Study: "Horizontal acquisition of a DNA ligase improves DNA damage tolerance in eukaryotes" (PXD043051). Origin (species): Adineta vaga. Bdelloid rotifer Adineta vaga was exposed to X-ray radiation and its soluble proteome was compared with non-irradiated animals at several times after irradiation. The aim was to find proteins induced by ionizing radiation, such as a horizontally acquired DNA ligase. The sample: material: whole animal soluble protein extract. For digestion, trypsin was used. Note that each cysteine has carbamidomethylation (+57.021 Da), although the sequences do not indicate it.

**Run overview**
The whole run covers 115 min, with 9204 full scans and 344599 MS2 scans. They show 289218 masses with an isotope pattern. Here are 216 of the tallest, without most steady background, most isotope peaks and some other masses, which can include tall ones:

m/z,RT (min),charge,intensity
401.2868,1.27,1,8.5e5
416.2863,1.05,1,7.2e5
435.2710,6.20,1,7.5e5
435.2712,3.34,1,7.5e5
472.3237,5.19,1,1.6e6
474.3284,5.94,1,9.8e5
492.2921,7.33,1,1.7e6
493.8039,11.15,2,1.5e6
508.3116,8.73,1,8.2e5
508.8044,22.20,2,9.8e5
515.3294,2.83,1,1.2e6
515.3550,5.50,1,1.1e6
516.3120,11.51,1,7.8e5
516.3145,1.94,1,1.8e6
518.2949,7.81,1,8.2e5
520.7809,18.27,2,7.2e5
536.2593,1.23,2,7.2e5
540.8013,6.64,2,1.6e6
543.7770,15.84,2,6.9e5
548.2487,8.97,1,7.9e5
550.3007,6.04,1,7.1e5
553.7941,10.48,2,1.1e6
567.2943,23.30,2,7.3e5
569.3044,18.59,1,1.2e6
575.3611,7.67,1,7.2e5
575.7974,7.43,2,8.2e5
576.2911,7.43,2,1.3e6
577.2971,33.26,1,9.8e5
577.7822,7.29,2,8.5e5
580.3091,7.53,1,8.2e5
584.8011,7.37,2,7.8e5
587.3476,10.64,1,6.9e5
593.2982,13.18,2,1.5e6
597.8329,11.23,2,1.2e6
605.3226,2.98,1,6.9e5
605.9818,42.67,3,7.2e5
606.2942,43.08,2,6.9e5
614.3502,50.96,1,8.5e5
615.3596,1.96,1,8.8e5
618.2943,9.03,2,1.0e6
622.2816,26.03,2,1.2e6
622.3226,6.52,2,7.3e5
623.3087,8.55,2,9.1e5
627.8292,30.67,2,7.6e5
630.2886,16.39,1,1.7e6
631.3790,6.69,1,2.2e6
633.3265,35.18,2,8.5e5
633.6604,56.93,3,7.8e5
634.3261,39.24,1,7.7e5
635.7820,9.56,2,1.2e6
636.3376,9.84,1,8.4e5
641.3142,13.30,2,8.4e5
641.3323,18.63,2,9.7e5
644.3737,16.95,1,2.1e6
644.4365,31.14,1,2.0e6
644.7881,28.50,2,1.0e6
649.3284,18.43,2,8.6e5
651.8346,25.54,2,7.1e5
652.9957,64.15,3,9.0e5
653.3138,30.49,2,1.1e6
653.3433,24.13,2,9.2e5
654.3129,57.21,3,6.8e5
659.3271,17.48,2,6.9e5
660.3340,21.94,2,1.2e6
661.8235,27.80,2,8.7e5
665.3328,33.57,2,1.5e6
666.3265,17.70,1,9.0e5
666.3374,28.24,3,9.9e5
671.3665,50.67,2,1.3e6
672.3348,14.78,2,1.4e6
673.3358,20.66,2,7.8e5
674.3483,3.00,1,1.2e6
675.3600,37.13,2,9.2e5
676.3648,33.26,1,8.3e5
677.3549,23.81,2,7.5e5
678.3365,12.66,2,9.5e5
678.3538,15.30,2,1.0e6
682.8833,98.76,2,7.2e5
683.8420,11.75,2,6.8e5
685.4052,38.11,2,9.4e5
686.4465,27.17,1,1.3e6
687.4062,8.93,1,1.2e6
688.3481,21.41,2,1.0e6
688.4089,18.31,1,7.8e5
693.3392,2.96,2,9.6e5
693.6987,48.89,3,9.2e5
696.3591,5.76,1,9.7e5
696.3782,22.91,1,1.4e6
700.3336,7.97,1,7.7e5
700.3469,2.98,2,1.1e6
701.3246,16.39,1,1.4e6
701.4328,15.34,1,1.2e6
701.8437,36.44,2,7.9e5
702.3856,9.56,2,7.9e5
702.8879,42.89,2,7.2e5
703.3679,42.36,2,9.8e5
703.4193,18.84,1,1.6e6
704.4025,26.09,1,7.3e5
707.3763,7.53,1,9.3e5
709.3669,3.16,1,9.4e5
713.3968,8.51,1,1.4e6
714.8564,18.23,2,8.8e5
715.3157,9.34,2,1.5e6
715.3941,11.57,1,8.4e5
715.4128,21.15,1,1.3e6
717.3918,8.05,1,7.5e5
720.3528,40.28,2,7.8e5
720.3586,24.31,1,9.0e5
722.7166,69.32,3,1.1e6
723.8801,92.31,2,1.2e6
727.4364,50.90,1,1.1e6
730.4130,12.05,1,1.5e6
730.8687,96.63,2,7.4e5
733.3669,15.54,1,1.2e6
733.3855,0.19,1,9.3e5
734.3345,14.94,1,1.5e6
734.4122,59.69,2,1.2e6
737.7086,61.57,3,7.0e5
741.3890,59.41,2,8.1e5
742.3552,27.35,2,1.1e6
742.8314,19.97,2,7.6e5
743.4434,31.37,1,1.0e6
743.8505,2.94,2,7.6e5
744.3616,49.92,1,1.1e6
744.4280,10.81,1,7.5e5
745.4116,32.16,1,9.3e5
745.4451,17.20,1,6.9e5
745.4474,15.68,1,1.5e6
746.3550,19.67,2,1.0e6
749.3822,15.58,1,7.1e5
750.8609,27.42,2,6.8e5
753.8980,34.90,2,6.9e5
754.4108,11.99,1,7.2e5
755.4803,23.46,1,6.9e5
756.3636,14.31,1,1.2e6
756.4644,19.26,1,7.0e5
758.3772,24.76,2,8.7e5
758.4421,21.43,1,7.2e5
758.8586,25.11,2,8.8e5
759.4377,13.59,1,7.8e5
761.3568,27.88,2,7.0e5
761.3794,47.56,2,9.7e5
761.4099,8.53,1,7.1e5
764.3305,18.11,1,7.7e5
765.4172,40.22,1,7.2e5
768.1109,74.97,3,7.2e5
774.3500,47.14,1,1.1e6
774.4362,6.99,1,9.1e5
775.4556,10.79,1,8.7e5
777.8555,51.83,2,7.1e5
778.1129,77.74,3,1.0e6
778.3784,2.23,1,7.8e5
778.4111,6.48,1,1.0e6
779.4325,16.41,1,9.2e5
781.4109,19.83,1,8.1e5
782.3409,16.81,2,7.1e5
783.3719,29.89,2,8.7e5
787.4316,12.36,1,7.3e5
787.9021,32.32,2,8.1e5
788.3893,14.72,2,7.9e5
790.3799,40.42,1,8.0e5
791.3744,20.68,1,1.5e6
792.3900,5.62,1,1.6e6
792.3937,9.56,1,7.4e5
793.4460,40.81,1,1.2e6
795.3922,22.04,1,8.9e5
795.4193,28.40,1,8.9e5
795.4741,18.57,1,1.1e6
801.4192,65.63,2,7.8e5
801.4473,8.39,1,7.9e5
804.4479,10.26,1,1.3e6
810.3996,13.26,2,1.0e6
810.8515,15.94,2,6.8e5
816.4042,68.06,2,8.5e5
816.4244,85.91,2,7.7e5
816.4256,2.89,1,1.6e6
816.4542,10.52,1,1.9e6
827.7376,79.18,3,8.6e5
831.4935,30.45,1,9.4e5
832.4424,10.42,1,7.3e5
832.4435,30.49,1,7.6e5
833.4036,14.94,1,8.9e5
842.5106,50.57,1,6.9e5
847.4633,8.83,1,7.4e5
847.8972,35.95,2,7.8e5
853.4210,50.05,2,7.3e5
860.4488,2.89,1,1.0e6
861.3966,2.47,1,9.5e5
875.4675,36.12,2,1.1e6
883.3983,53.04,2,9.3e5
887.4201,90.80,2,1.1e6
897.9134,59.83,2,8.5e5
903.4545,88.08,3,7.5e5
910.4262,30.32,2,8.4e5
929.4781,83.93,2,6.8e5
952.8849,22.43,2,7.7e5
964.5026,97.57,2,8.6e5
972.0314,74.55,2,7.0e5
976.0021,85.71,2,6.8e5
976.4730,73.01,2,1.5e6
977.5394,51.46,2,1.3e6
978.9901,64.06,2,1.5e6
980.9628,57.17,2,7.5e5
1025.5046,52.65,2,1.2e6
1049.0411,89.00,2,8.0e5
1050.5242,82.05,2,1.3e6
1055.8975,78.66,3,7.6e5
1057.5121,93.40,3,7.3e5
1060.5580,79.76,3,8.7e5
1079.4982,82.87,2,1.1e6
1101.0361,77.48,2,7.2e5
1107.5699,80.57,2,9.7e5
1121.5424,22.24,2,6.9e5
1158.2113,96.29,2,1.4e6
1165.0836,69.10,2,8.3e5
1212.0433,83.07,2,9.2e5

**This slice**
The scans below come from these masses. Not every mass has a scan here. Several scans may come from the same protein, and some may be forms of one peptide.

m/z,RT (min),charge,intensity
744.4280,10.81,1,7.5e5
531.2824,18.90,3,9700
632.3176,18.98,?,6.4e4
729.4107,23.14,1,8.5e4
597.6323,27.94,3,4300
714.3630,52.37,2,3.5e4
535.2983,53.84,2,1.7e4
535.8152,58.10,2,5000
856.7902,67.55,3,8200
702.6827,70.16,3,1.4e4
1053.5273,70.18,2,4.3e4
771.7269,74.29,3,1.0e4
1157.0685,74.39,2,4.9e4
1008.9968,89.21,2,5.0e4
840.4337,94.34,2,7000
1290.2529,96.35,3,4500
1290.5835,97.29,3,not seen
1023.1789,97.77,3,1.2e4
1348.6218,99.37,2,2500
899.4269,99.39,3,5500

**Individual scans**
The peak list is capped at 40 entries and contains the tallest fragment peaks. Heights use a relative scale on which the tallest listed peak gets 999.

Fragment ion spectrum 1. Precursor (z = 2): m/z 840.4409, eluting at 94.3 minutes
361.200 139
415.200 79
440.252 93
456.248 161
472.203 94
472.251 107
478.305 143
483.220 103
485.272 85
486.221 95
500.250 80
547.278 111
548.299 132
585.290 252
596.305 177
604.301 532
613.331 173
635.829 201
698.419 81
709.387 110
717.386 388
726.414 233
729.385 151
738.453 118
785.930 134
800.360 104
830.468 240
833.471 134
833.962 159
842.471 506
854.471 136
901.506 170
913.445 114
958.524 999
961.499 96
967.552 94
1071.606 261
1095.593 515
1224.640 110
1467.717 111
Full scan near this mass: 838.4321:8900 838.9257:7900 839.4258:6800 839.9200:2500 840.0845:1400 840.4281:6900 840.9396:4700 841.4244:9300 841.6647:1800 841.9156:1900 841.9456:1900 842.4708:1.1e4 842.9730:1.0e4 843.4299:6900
What each peak is: b5 = 456.248; y4 = 478.305; y9++ = 548.299; b6 = 585.290; y10-NH3++ = 604.301; y6 = 738.453; y9 = 1095.593; y10 = 1224.640; y13 = 1467.717
Top hit: VIDGAEPMEFIALFK
ID confidence: fairly high
Protein: HP domain-containing protein (IZO911_LOCUS33822, A0A815DDY9, Adineta steineri)

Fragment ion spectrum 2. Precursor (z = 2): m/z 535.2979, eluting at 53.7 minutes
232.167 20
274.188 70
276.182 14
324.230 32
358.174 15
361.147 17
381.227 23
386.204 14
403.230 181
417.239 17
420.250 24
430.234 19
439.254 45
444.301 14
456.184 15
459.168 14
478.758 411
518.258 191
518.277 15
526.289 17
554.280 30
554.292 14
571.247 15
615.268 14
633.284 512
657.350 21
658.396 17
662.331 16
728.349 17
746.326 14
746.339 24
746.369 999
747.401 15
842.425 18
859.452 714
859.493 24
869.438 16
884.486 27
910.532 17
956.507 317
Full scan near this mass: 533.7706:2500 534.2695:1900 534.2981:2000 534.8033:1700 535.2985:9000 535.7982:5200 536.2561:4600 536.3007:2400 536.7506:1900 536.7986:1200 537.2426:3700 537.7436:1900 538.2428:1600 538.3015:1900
What each peak is: y2 = 274.188; b3 = 324.230; y3-NH3 = 386.204; y3 = 403.230; y7++ = 430.234; int PLLD = 439.254; y8++ = 478.758; y4 = 518.258; parent-H2O++ = 526.289; int PLLDD = 554.280; y5-H2O = 615.268; y5 = 633.284; y6 = 746.369; y7-NH3 = 842.425; y7 = 859.452; y8 = 956.507
Top hit: LPLLDDEVR
ID confidence: high
Protein: ATPase ASNA1 homolog (EDS130_LOCUS40374, A0A815QNH3, Adineta ricciae)

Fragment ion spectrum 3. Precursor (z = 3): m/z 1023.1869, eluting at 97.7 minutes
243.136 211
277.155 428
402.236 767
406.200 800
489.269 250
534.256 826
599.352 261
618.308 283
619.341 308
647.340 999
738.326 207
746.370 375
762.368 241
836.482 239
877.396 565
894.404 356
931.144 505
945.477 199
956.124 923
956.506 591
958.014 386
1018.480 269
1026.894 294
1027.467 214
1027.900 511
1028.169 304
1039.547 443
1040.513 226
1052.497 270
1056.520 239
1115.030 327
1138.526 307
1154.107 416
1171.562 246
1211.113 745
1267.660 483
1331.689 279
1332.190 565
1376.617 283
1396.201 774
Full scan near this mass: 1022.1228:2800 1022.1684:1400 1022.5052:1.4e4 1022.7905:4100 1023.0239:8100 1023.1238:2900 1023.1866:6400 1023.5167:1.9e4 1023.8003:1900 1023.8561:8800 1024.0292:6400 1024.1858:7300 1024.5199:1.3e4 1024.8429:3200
What each peak is: int IE = 243.136; b2 = 277.155; b3 = 406.200; b4 = 534.256; y10++ = 599.352; b5 = 647.340; y6 = 746.370; b6 = 762.368; b7 = 877.396; y23+++ = 931.144; y8 = 956.506; y16++ = 958.014; y17++ = 1039.547; b17++ = 1056.520; y20++ = 1211.113; y21++ = 1267.660; y22++ = 1331.689; y22++ 13C = 1332.190; y23++ = 1396.201
Top hit: YIEQIDDLYEDFNVIKLPLLDDEVR
ID confidence: fairly high
Protein: a variant or close relative of ATPase ASNA1 homolog (EDS130_LOCUS40374, A0A815QNH3, Adineta ricciae)

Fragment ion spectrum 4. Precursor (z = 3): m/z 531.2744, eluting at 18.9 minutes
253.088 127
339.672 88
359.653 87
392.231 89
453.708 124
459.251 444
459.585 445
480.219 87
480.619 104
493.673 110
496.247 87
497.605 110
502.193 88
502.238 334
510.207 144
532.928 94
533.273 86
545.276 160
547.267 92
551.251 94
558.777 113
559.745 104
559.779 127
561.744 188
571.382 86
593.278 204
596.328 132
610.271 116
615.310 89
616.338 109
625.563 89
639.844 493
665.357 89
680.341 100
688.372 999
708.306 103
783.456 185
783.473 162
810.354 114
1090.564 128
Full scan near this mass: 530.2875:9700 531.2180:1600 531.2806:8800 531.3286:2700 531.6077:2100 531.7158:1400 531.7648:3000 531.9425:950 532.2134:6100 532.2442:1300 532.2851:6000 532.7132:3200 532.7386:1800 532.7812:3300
What each peak is: y7++ = 392.231; b8++ = 453.708; y12+++ = 459.251; y12+++ 13C = 459.585; b10++ = 561.744; y5 = 571.382; int PSHRD = 593.278; y10++ = 596.328; b11++ = 610.271; y11++ = 639.844; y12++ = 688.372; y7 = 783.456
Top hit: TDPSHRDPDTPIIK
ID confidence: high
Protein: HP domain-containing protein (IZO911_LOCUS33822, A0A815DDY9, Adineta steineri)

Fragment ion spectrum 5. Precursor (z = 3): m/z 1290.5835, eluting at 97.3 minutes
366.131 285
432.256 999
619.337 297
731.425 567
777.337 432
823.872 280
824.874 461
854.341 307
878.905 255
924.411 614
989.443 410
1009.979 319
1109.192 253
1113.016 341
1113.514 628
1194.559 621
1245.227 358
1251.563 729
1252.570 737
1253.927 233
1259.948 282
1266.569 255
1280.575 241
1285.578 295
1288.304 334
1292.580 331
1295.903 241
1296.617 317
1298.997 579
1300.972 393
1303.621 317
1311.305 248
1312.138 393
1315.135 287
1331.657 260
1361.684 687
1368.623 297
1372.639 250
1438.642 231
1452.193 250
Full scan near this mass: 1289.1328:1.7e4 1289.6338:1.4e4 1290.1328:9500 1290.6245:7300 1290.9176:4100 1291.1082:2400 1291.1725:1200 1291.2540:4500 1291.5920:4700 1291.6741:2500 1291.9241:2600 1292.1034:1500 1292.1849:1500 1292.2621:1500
What each peak is: y4 = 432.256; y6 = 731.425; b7 = 777.337; y14++ = 823.872; b8 = 924.411; y23++ = 1251.563; b12 = 1368.623; y25++ = 1372.639
Top hit: VN(+0.98)GYDNLFAMEIDPSGGISELPDDNEESELWTVGR
ID confidence: low
Other contenders: VNGYDN(+0.98)LFAMEIDPSGGISELPDDNEESELWTVGR, very low
Protein: ATPase ASNA1 homolog (EDS130_LOCUS40374, A0A815QNH3, Adineta ricciae), if the peptide is right

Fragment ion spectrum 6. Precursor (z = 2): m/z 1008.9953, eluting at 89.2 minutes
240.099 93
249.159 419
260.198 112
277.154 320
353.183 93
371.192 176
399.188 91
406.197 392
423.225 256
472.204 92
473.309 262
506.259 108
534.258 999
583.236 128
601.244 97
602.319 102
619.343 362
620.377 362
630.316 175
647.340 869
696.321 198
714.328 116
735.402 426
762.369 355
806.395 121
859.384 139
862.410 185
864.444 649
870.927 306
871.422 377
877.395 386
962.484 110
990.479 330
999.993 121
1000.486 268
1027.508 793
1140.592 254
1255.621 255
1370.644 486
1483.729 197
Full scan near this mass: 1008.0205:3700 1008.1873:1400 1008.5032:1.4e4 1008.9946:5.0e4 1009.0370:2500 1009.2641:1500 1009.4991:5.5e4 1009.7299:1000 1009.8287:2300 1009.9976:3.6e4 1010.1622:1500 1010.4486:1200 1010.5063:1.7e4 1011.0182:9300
Compared with scan 3, the neutral mass is about 1050.56 Da lighter. The peaks in common include scan 3's b2, b3, b4, b5, b6 and b7. Moved by the same mass, divided by the ion's charge: that scan's y22++ to 806.395 (y13++ here), y23++ to 870.927 (y14++ here).
What each peak is: a2 = 249.159; y2 = 260.198; b2 = 277.154; int IEQ-H2O = 353.183; int IEQ = 371.192; b3 = 406.197; int QIDD = 472.204; y4 = 473.309; a4 = 506.259; b4 = 534.258; a5 = 619.343; y5 = 620.377; b5-NH3 = 630.316; b5 = 647.340; y6 = 735.402; b6 = 762.369; y13++ = 806.395; b7-H2O = 859.384; y14-NH3++ = 862.410; y7 = 864.444; y14++ = 870.927; y14++ 13C = 871.422; b7 = 877.395; a8 = 962.484; b8 = 990.479; parent-H2O++ = 999.993; parent-NH3++ = 1000.486; y8 = 1027.508; y9 = 1140.592; y10 = 1255.621; y11 = 1370.644; y12 = 1483.729
Top hit: YIEQIDDLYEDFNVIK
ID confidence: high
Protein: a variant or close relative of ATPase ASNA1 homolog (EDS130_LOCUS40374, A0A815QNH3, Adineta ricciae)

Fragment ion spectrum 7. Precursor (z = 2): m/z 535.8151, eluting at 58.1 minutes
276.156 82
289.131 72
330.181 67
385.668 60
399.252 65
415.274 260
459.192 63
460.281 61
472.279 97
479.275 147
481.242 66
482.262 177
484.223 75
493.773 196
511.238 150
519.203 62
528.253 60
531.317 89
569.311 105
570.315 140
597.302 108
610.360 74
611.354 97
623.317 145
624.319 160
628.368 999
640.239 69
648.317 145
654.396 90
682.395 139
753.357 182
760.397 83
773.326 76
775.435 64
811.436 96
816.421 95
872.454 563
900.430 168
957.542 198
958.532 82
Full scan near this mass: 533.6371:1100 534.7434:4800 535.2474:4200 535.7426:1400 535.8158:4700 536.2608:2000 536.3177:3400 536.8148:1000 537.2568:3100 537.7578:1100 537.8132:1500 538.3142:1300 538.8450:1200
What each peak is: y2 = 276.156; int LS(-18.01)F = 330.181; y4 = 460.281; y9++ = 479.275; int PAAIE = 482.262; y5 = 531.317; y6-H2O = 610.360; b6 = 611.354; y6 = 628.368; a7 = 654.396; b7 = 682.395; y7 = 775.435; y9 = 957.542
Top hit: LLS(-18.01)FPAAIEK
ID confidence: fairly high
Protein: ATPase ASNA1 homolog (EDS130_LOCUS40374, A0A815QNH3, Adineta ricciae)

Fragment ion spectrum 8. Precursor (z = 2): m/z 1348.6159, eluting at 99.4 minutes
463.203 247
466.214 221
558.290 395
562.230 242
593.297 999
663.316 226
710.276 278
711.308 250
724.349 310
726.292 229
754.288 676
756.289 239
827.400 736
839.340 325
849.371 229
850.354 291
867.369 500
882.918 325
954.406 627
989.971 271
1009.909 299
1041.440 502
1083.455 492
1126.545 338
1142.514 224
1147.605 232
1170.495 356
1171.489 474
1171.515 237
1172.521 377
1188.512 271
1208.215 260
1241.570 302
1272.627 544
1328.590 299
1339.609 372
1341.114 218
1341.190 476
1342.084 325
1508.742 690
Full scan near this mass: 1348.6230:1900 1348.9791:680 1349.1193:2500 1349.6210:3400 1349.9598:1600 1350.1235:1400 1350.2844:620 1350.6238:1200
What each peak is: y5 = 593.297; a6 = 726.292; b6 = 754.288; y7 = 827.400; b7-H2O = 849.371; b7-NH3 = 850.354; b7 = 867.369; b8 = 954.406; b9 = 1041.440; y10 = 1126.545; b10-H2O = 1170.495; b10-NH3 = 1171.489; b10 = 1188.512; y11 = 1241.570; parent-H2O++ = 1339.609; y14 = 1508.742
Top hit: SMFQEMLSSFPGIDEAVSFSEVMK
ID confidence: fairly high
Protein: ATPase ASNA1 homolog (EDS130_LOCUS40374, A0A815QNH3, Adineta ricciae)

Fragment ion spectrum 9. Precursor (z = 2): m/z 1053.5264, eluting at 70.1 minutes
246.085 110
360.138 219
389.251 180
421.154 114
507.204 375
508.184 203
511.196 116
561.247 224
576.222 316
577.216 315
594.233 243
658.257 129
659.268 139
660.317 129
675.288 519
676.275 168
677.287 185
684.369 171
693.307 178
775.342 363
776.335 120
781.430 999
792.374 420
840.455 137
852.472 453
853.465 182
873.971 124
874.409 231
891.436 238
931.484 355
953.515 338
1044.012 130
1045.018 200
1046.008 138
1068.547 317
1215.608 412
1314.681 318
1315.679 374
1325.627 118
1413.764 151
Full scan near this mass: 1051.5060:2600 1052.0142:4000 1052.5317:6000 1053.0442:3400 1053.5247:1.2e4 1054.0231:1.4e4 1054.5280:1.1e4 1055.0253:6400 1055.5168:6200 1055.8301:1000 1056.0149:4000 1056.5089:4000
What each peak is: b3 = 360.138; y3 = 389.251; b4 = 507.204; b5-H2O = 576.222; b5-NH3 = 577.216; b5 = 594.233; b6-H2O = 675.288; b6-NH3 = 676.275; y6 = 684.369; b6 = 693.307; b7-NH3 = 775.342; y7 = 781.430; b7 = 792.374; y8 = 852.472; y16++ = 873.971; b8-NH3 = 874.409; b8 = 891.436; y9 = 953.515; parent-NH3++ = 1045.018; y10 = 1068.547; y11 = 1215.608; y12 = 1314.681; y12 13C = 1315.679; b12 = 1325.627; y13 = 1413.764
Top hit: NMNFSVVVFDTAPTGHTLR
ID confidence: high
Protein: ATPase ASNA1 homolog (EDS130_LOCUS40374, A0A815QNH3, Adineta ricciae)

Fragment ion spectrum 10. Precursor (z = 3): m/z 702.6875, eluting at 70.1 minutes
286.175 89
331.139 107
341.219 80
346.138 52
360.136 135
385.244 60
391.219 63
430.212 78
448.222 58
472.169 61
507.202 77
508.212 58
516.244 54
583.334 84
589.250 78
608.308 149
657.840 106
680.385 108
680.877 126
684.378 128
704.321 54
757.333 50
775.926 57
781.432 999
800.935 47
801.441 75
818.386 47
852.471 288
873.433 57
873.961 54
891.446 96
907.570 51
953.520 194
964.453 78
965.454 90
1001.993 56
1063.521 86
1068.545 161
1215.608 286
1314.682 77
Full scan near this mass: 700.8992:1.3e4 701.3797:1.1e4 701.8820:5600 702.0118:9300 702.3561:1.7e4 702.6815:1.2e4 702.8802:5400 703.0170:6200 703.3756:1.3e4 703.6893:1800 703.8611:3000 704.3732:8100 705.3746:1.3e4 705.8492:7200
Same neutral mass as scan 9, at another charge and at about the same time. Recurring here: that scan's y6, y7, y8, y9, y10, y11, y12 and y16++.
What each peak is: int SVV = 286.175; b3 = 360.136; int SVVV = 385.244; y7++ = 391.219; int NFSV = 448.222; b4 = 507.202; y5 = 583.334; y11++ = 608.308; y12++ = 657.840; y6 = 684.378; y7 = 781.432; y8 = 852.471; b8-H2O = 873.433; y16++ = 873.961; b8 = 891.446; y9 = 953.520; y10 = 1068.545; y11 = 1215.608; y12 = 1314.682
Top hit: NMNFSVVVFDTAPTGHTLR
ID confidence: high
Protein: ATPase ASNA1 homolog (EDS130_LOCUS40374, A0A815QNH3, Adineta ricciae)

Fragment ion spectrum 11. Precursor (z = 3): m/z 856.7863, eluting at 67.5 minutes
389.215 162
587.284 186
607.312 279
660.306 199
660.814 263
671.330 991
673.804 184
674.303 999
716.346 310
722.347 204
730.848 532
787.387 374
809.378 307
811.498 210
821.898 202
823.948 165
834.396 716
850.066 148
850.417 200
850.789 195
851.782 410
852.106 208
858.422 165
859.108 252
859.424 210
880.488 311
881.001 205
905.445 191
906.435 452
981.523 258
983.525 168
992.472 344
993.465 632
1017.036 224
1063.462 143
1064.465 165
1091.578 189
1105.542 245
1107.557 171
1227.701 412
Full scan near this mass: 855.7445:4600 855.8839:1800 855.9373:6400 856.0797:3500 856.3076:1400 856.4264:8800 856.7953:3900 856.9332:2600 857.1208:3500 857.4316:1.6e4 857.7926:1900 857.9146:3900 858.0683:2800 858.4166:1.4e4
What each peak is: y3 = 389.215; y10++ = 587.284; y5 = 607.312; y12++ = 671.330; y6 = 722.347; y7 = 809.378; b7 = 811.498; b15++ = 823.948; parent-H2O+++ = 850.789; b16++ = 880.488; y8-NH3 = 905.445; b18++ = 981.523; b19++ = 1017.036; b11 = 1227.701
Top hit: VRETVLILSTDPAHNISDAFNQK
ID confidence: fairly high
Protein: ATPase ASNA1 homolog (EDS130_LOCUS40374, A0A815QNH3, Adineta ricciae)

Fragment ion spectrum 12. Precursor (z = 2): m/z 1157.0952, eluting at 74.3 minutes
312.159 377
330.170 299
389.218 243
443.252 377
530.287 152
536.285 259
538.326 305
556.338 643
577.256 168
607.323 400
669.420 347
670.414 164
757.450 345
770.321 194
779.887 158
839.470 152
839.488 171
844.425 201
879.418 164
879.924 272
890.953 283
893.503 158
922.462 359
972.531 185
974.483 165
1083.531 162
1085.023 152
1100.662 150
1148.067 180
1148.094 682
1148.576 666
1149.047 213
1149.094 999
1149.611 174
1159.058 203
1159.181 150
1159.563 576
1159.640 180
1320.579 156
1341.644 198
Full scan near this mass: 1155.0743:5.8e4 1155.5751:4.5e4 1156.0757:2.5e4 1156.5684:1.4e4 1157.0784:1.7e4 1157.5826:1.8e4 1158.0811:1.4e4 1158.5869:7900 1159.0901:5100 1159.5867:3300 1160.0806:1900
Against scan 11, this peptide measures about 255.16 Da lighter. The peaks in common include that scan's y3 and y5. Shifted by that mass: scan 11's b7 to 556.338 (b5 here), b11 to 972.531 (b9 here).
What each peak is: b3-H2O = 312.159; b3 = 330.170; y3 = 389.218; b4 = 443.252; y4 = 536.285; b5-H2O = 538.326; b5 = 556.338; y5 = 607.323; b6 = 669.420; b8-H2O = 839.488; y8 = 922.462; b9 = 972.531; parent-H2O++ = 1148.094; parent-NH3++ = 1148.576; y12 = 1341.644
Top hit: ETVLILSTDPAHNISDAFNQK
ID confidence: fairly high
Protein: ATPase ASNA1 homolog (EDS130_LOCUS40374, A0A815QNH3, Adineta ricciae)

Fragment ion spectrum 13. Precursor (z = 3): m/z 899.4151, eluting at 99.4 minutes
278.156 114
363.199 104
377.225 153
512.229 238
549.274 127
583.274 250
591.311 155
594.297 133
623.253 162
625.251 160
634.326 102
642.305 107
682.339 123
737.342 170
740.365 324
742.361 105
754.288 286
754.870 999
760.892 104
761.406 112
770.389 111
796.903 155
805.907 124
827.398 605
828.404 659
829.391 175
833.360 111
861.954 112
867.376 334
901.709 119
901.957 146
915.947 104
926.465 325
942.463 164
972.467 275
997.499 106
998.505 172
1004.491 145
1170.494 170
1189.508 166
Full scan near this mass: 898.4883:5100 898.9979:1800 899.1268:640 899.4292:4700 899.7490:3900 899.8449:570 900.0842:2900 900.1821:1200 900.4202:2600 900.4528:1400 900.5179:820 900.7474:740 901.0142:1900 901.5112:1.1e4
The same neutral mass as scan 8, in a different charge state and at about the same time. The peaks in common include scan 8's b6, b7 and y7.
What each peak is: y2 = 278.156; y3 = 377.225; int PGIDEA = 583.274; b5 = 623.253; y6 = 740.365; b6 = 754.288; y14++ = 754.870; y7 = 827.398; y15++ = 828.404; b7 = 867.376; y8 = 926.465; y9 = 997.499; b10-H2O = 1170.494
Top hit: SMFQEMLSSFPGIDEAVSFSEVMK
ID confidence: fairly high
Protein: ATPase ASNA1 homolog (EDS130_LOCUS40374, A0A815QNH3, Adineta ricciae)

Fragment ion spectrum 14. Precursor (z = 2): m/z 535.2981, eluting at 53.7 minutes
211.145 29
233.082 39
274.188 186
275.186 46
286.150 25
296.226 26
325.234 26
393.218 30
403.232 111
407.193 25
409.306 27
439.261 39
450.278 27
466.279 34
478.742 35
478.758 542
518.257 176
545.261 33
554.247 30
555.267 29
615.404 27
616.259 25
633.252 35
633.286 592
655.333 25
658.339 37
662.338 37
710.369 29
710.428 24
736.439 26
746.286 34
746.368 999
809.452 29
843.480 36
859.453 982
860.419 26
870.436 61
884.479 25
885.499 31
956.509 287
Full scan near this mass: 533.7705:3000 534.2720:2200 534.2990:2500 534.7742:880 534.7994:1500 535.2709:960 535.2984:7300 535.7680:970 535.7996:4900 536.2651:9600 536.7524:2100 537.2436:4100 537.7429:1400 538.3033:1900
The same precursor as scan 2 and at about the same time. Shared peaks include scan 2's y2, y3, y4, y5, y6, y7, y8 and y8++.
What each peak is: b2 = 211.145; y2 = 274.188; y3 = 403.232; y8++ = 478.758; y4 = 518.257; y5-NH3 = 616.259; y5 = 633.286; y6 = 746.368; y7 = 859.453; y8 = 956.509
Top hit: LPLLDDEVR
ID confidence: high
Protein: ATPase ASNA1 homolog (EDS130_LOCUS40374, A0A815QNH3, Adineta ricciae)

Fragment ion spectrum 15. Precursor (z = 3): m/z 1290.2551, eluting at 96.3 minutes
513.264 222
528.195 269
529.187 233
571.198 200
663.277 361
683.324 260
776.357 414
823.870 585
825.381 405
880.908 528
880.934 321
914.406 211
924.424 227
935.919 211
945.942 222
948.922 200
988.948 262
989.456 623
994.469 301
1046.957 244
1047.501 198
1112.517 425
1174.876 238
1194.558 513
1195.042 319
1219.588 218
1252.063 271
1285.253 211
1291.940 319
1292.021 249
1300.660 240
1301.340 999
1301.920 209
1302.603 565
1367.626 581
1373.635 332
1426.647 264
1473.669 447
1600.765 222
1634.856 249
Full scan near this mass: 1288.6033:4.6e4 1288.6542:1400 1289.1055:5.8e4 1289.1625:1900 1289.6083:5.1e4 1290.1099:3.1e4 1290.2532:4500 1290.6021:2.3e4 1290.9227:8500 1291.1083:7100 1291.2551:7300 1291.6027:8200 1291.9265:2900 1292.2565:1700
What each peak is: int PDDNE = 571.198; b6 = 663.277; b7 = 776.357; y14++ = 823.870; y16-H2O++ = 935.919; b9 = 994.469; y11-NH3 = 1302.603; b12 = 1367.626; y27++ = 1473.669
Top hit: VNGYDNLFAMEIDPSGGISELPDDNEESELWTVGR
ID confidence: low
Protein: ATPase ASNA1 homolog (EDS130_LOCUS40374, A0A815QNH3, Adineta ricciae), if the peptide is right

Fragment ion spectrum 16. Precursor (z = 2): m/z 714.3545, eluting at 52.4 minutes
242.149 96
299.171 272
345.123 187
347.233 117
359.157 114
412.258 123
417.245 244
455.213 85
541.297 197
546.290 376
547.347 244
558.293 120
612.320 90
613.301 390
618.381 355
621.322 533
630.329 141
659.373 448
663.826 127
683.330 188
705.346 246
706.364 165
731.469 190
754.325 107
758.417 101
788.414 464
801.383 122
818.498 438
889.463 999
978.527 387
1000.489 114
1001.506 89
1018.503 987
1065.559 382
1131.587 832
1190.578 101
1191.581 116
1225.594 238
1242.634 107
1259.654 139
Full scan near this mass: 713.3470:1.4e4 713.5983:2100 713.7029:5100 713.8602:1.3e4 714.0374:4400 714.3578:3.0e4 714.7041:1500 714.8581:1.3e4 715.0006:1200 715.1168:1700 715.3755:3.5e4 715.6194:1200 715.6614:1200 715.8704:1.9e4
What each peak is: b3-H2O = 345.123; y3 = 347.233; y5 = 547.347; y11++ = 613.301; y6 = 618.381; y12++ = 663.826; parent-H2O++ = 705.346; y7 = 731.469; y8 = 818.498; y9 = 978.527; y10 = 1065.559; y11 = 1225.594
Top hit: TTCSCSLASLLSK
ID confidence: fairly high
Protein: ATPase ASNA1 homolog (EDS130_LOCUS40374, A0A815QNH3, Adineta ricciae)

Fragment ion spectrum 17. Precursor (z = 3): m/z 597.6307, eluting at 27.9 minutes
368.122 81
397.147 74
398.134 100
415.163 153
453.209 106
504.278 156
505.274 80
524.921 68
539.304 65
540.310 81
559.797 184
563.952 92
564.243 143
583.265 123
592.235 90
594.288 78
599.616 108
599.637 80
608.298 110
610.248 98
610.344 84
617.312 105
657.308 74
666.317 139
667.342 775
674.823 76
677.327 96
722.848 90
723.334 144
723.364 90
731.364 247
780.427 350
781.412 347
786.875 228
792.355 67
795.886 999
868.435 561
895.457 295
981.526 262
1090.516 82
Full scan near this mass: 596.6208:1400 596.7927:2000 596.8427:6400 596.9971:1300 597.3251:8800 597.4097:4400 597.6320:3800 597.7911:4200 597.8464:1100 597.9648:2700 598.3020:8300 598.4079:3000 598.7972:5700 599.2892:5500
What each peak is: int DDH = 368.122; int DHLS = 453.209; y4 = 539.304; y10++ = 559.797; y15+++ = 563.952; y11-H2O++ = 608.298; y5 = 610.344; y11++ = 617.312; y12-NH3++ = 666.317; y12++ = 674.823; y13-NH3++ = 722.848; y13++ = 731.364; y7 = 781.412; y14-H2O++ = 786.875; b7-H2O = 792.355; y14++ = 795.886; y8 = 868.435; y9 = 981.526
Top hit: TVELDDHLSGNAVQHR
ID confidence: high
Protein: HP domain-containing protein (IZO911_LOCUS33822, A0A815DDY9, Adineta steineri)

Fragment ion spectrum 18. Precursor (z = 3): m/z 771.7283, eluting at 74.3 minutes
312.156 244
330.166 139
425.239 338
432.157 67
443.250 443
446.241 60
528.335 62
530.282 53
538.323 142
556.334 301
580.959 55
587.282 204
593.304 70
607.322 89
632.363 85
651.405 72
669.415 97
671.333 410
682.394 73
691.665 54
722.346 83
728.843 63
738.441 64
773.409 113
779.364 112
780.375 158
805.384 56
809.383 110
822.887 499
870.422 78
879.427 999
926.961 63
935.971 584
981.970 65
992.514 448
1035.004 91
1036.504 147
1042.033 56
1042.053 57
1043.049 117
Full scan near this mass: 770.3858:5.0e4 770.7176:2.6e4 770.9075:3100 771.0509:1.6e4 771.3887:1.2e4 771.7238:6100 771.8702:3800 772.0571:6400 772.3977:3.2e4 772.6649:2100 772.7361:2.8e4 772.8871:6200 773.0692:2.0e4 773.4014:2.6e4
Same neutral mass as scan 12, in a different charge state and at about the same time. Recurring here: scan 12's b3, b4, b5, b6 and y5.
What each peak is: b3-H2O = 312.156; b3 = 330.166; b4-H2O = 425.239; b4 = 443.250; b5-H2O = 538.323; b5 = 556.334; y10++ = 587.282; y5 = 607.322; b6-H2O = 651.405; b6 = 669.415; y12++ = 671.333; y6 = 722.346; y13++ = 728.843; b7-H2O = 738.441; y14++ = 779.364; y7 = 809.383; y15++ = 822.887; y16-H2O++ = 870.422; y16++ = 879.427; y17-H2O++ = 926.961; y17++ = 935.971; y18++ = 992.514; y9 = 1036.504; y19++ = 1042.053
Top hit: ETVLILSTDPAHNISDAFNQK
ID confidence: high
Protein: ATPase ASNA1 homolog (EDS130_LOCUS40374, A0A815QNH3, Adineta ricciae)

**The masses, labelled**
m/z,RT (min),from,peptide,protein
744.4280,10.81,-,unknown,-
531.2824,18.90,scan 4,TDPSHRDPDTPIIK,HP domain-containing protein (A0A815DDY9)
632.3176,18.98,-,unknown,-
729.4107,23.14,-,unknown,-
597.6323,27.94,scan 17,TVELDDHLSGNAVQHR,HP domain-containing protein (A0A815DDY9)
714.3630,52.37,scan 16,TTCSCSLASLLSK,ATPase ASNA1 homolog (A0A815QNH3)
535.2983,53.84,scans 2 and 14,LPLLDDEVR,ATPase ASNA1 homolog (A0A815QNH3)
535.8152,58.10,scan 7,LLS(-18.01)FPAAIEK,ATPase ASNA1 homolog (A0A815QNH3)
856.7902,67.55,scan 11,VRETVLILSTDPAHNISDAFNQK,ATPase ASNA1 homolog (A0A815QNH3)
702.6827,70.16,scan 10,NMNFSVVVFDTAPTGHTLR,ATPase ASNA1 homolog (A0A815QNH3)
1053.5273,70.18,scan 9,NMNFSVVVFDTAPTGHTLR,ATPase ASNA1 homolog (A0A815QNH3)
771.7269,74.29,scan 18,ETVLILSTDPAHNISDAFNQK,ATPase ASNA1 homolog (A0A815QNH3)
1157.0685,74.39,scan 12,ETVLILSTDPAHNISDAFNQK,ATPase ASNA1 homolog (A0A815QNH3)
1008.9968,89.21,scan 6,YIEQIDDLYEDFNVIK,a variant or close relative of ATPase ASNA1 homolog (A0A815QNH3)
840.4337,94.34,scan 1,VIDGAEPMEFIALFK,HP domain-containing protein (A0A815DDY9)
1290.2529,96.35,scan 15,VNGYDNLFAMEIDPSGGISELPDDNEESELWTVGR (uncertain),"ATPase ASNA1 homolog (A0A815QNH3), if the peptide is right"
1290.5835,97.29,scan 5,VN(+0.98)GYDNLFAMEIDPSGGISELPDDNEESELWTVGR (only a guess),"ATPase ASNA1 homolog (A0A815QNH3), if the peptide is right"
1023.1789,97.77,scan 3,YIEQIDDLYEDFNVIKLPLLDDEVR,a variant or close relative of ATPase ASNA1 homolog (A0A815QNH3)
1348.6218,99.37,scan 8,SMFQEMLSSFPGIDEAVSFSEVMK,ATPase ASNA1 homolog (A0A815QNH3)
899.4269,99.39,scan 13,SMFQEMLSSFPGIDEAVSFSEVMK,ATPase ASNA1 homolog (A0A815QNH3)

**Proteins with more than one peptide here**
- Scans 1, 4 and 17: 3 peptides of HP domain-containing protein (IZO911_LOCUS33822, A0A815DDY9, Adineta steineri). These scans cover residues 104-119, 361-375 and 766-779 of its 1147 residues.
- Scans 2, 3, 6, 7, 8, 9, 10, 11, 12, 13, 14, 16 and 18: 9 peptides of ATPase ASNA1 homolog (EDS130_LOCUS40374, A0A815QNH3, Adineta ricciae) or of its close relatives. Scans 5 and 15 may belong here too.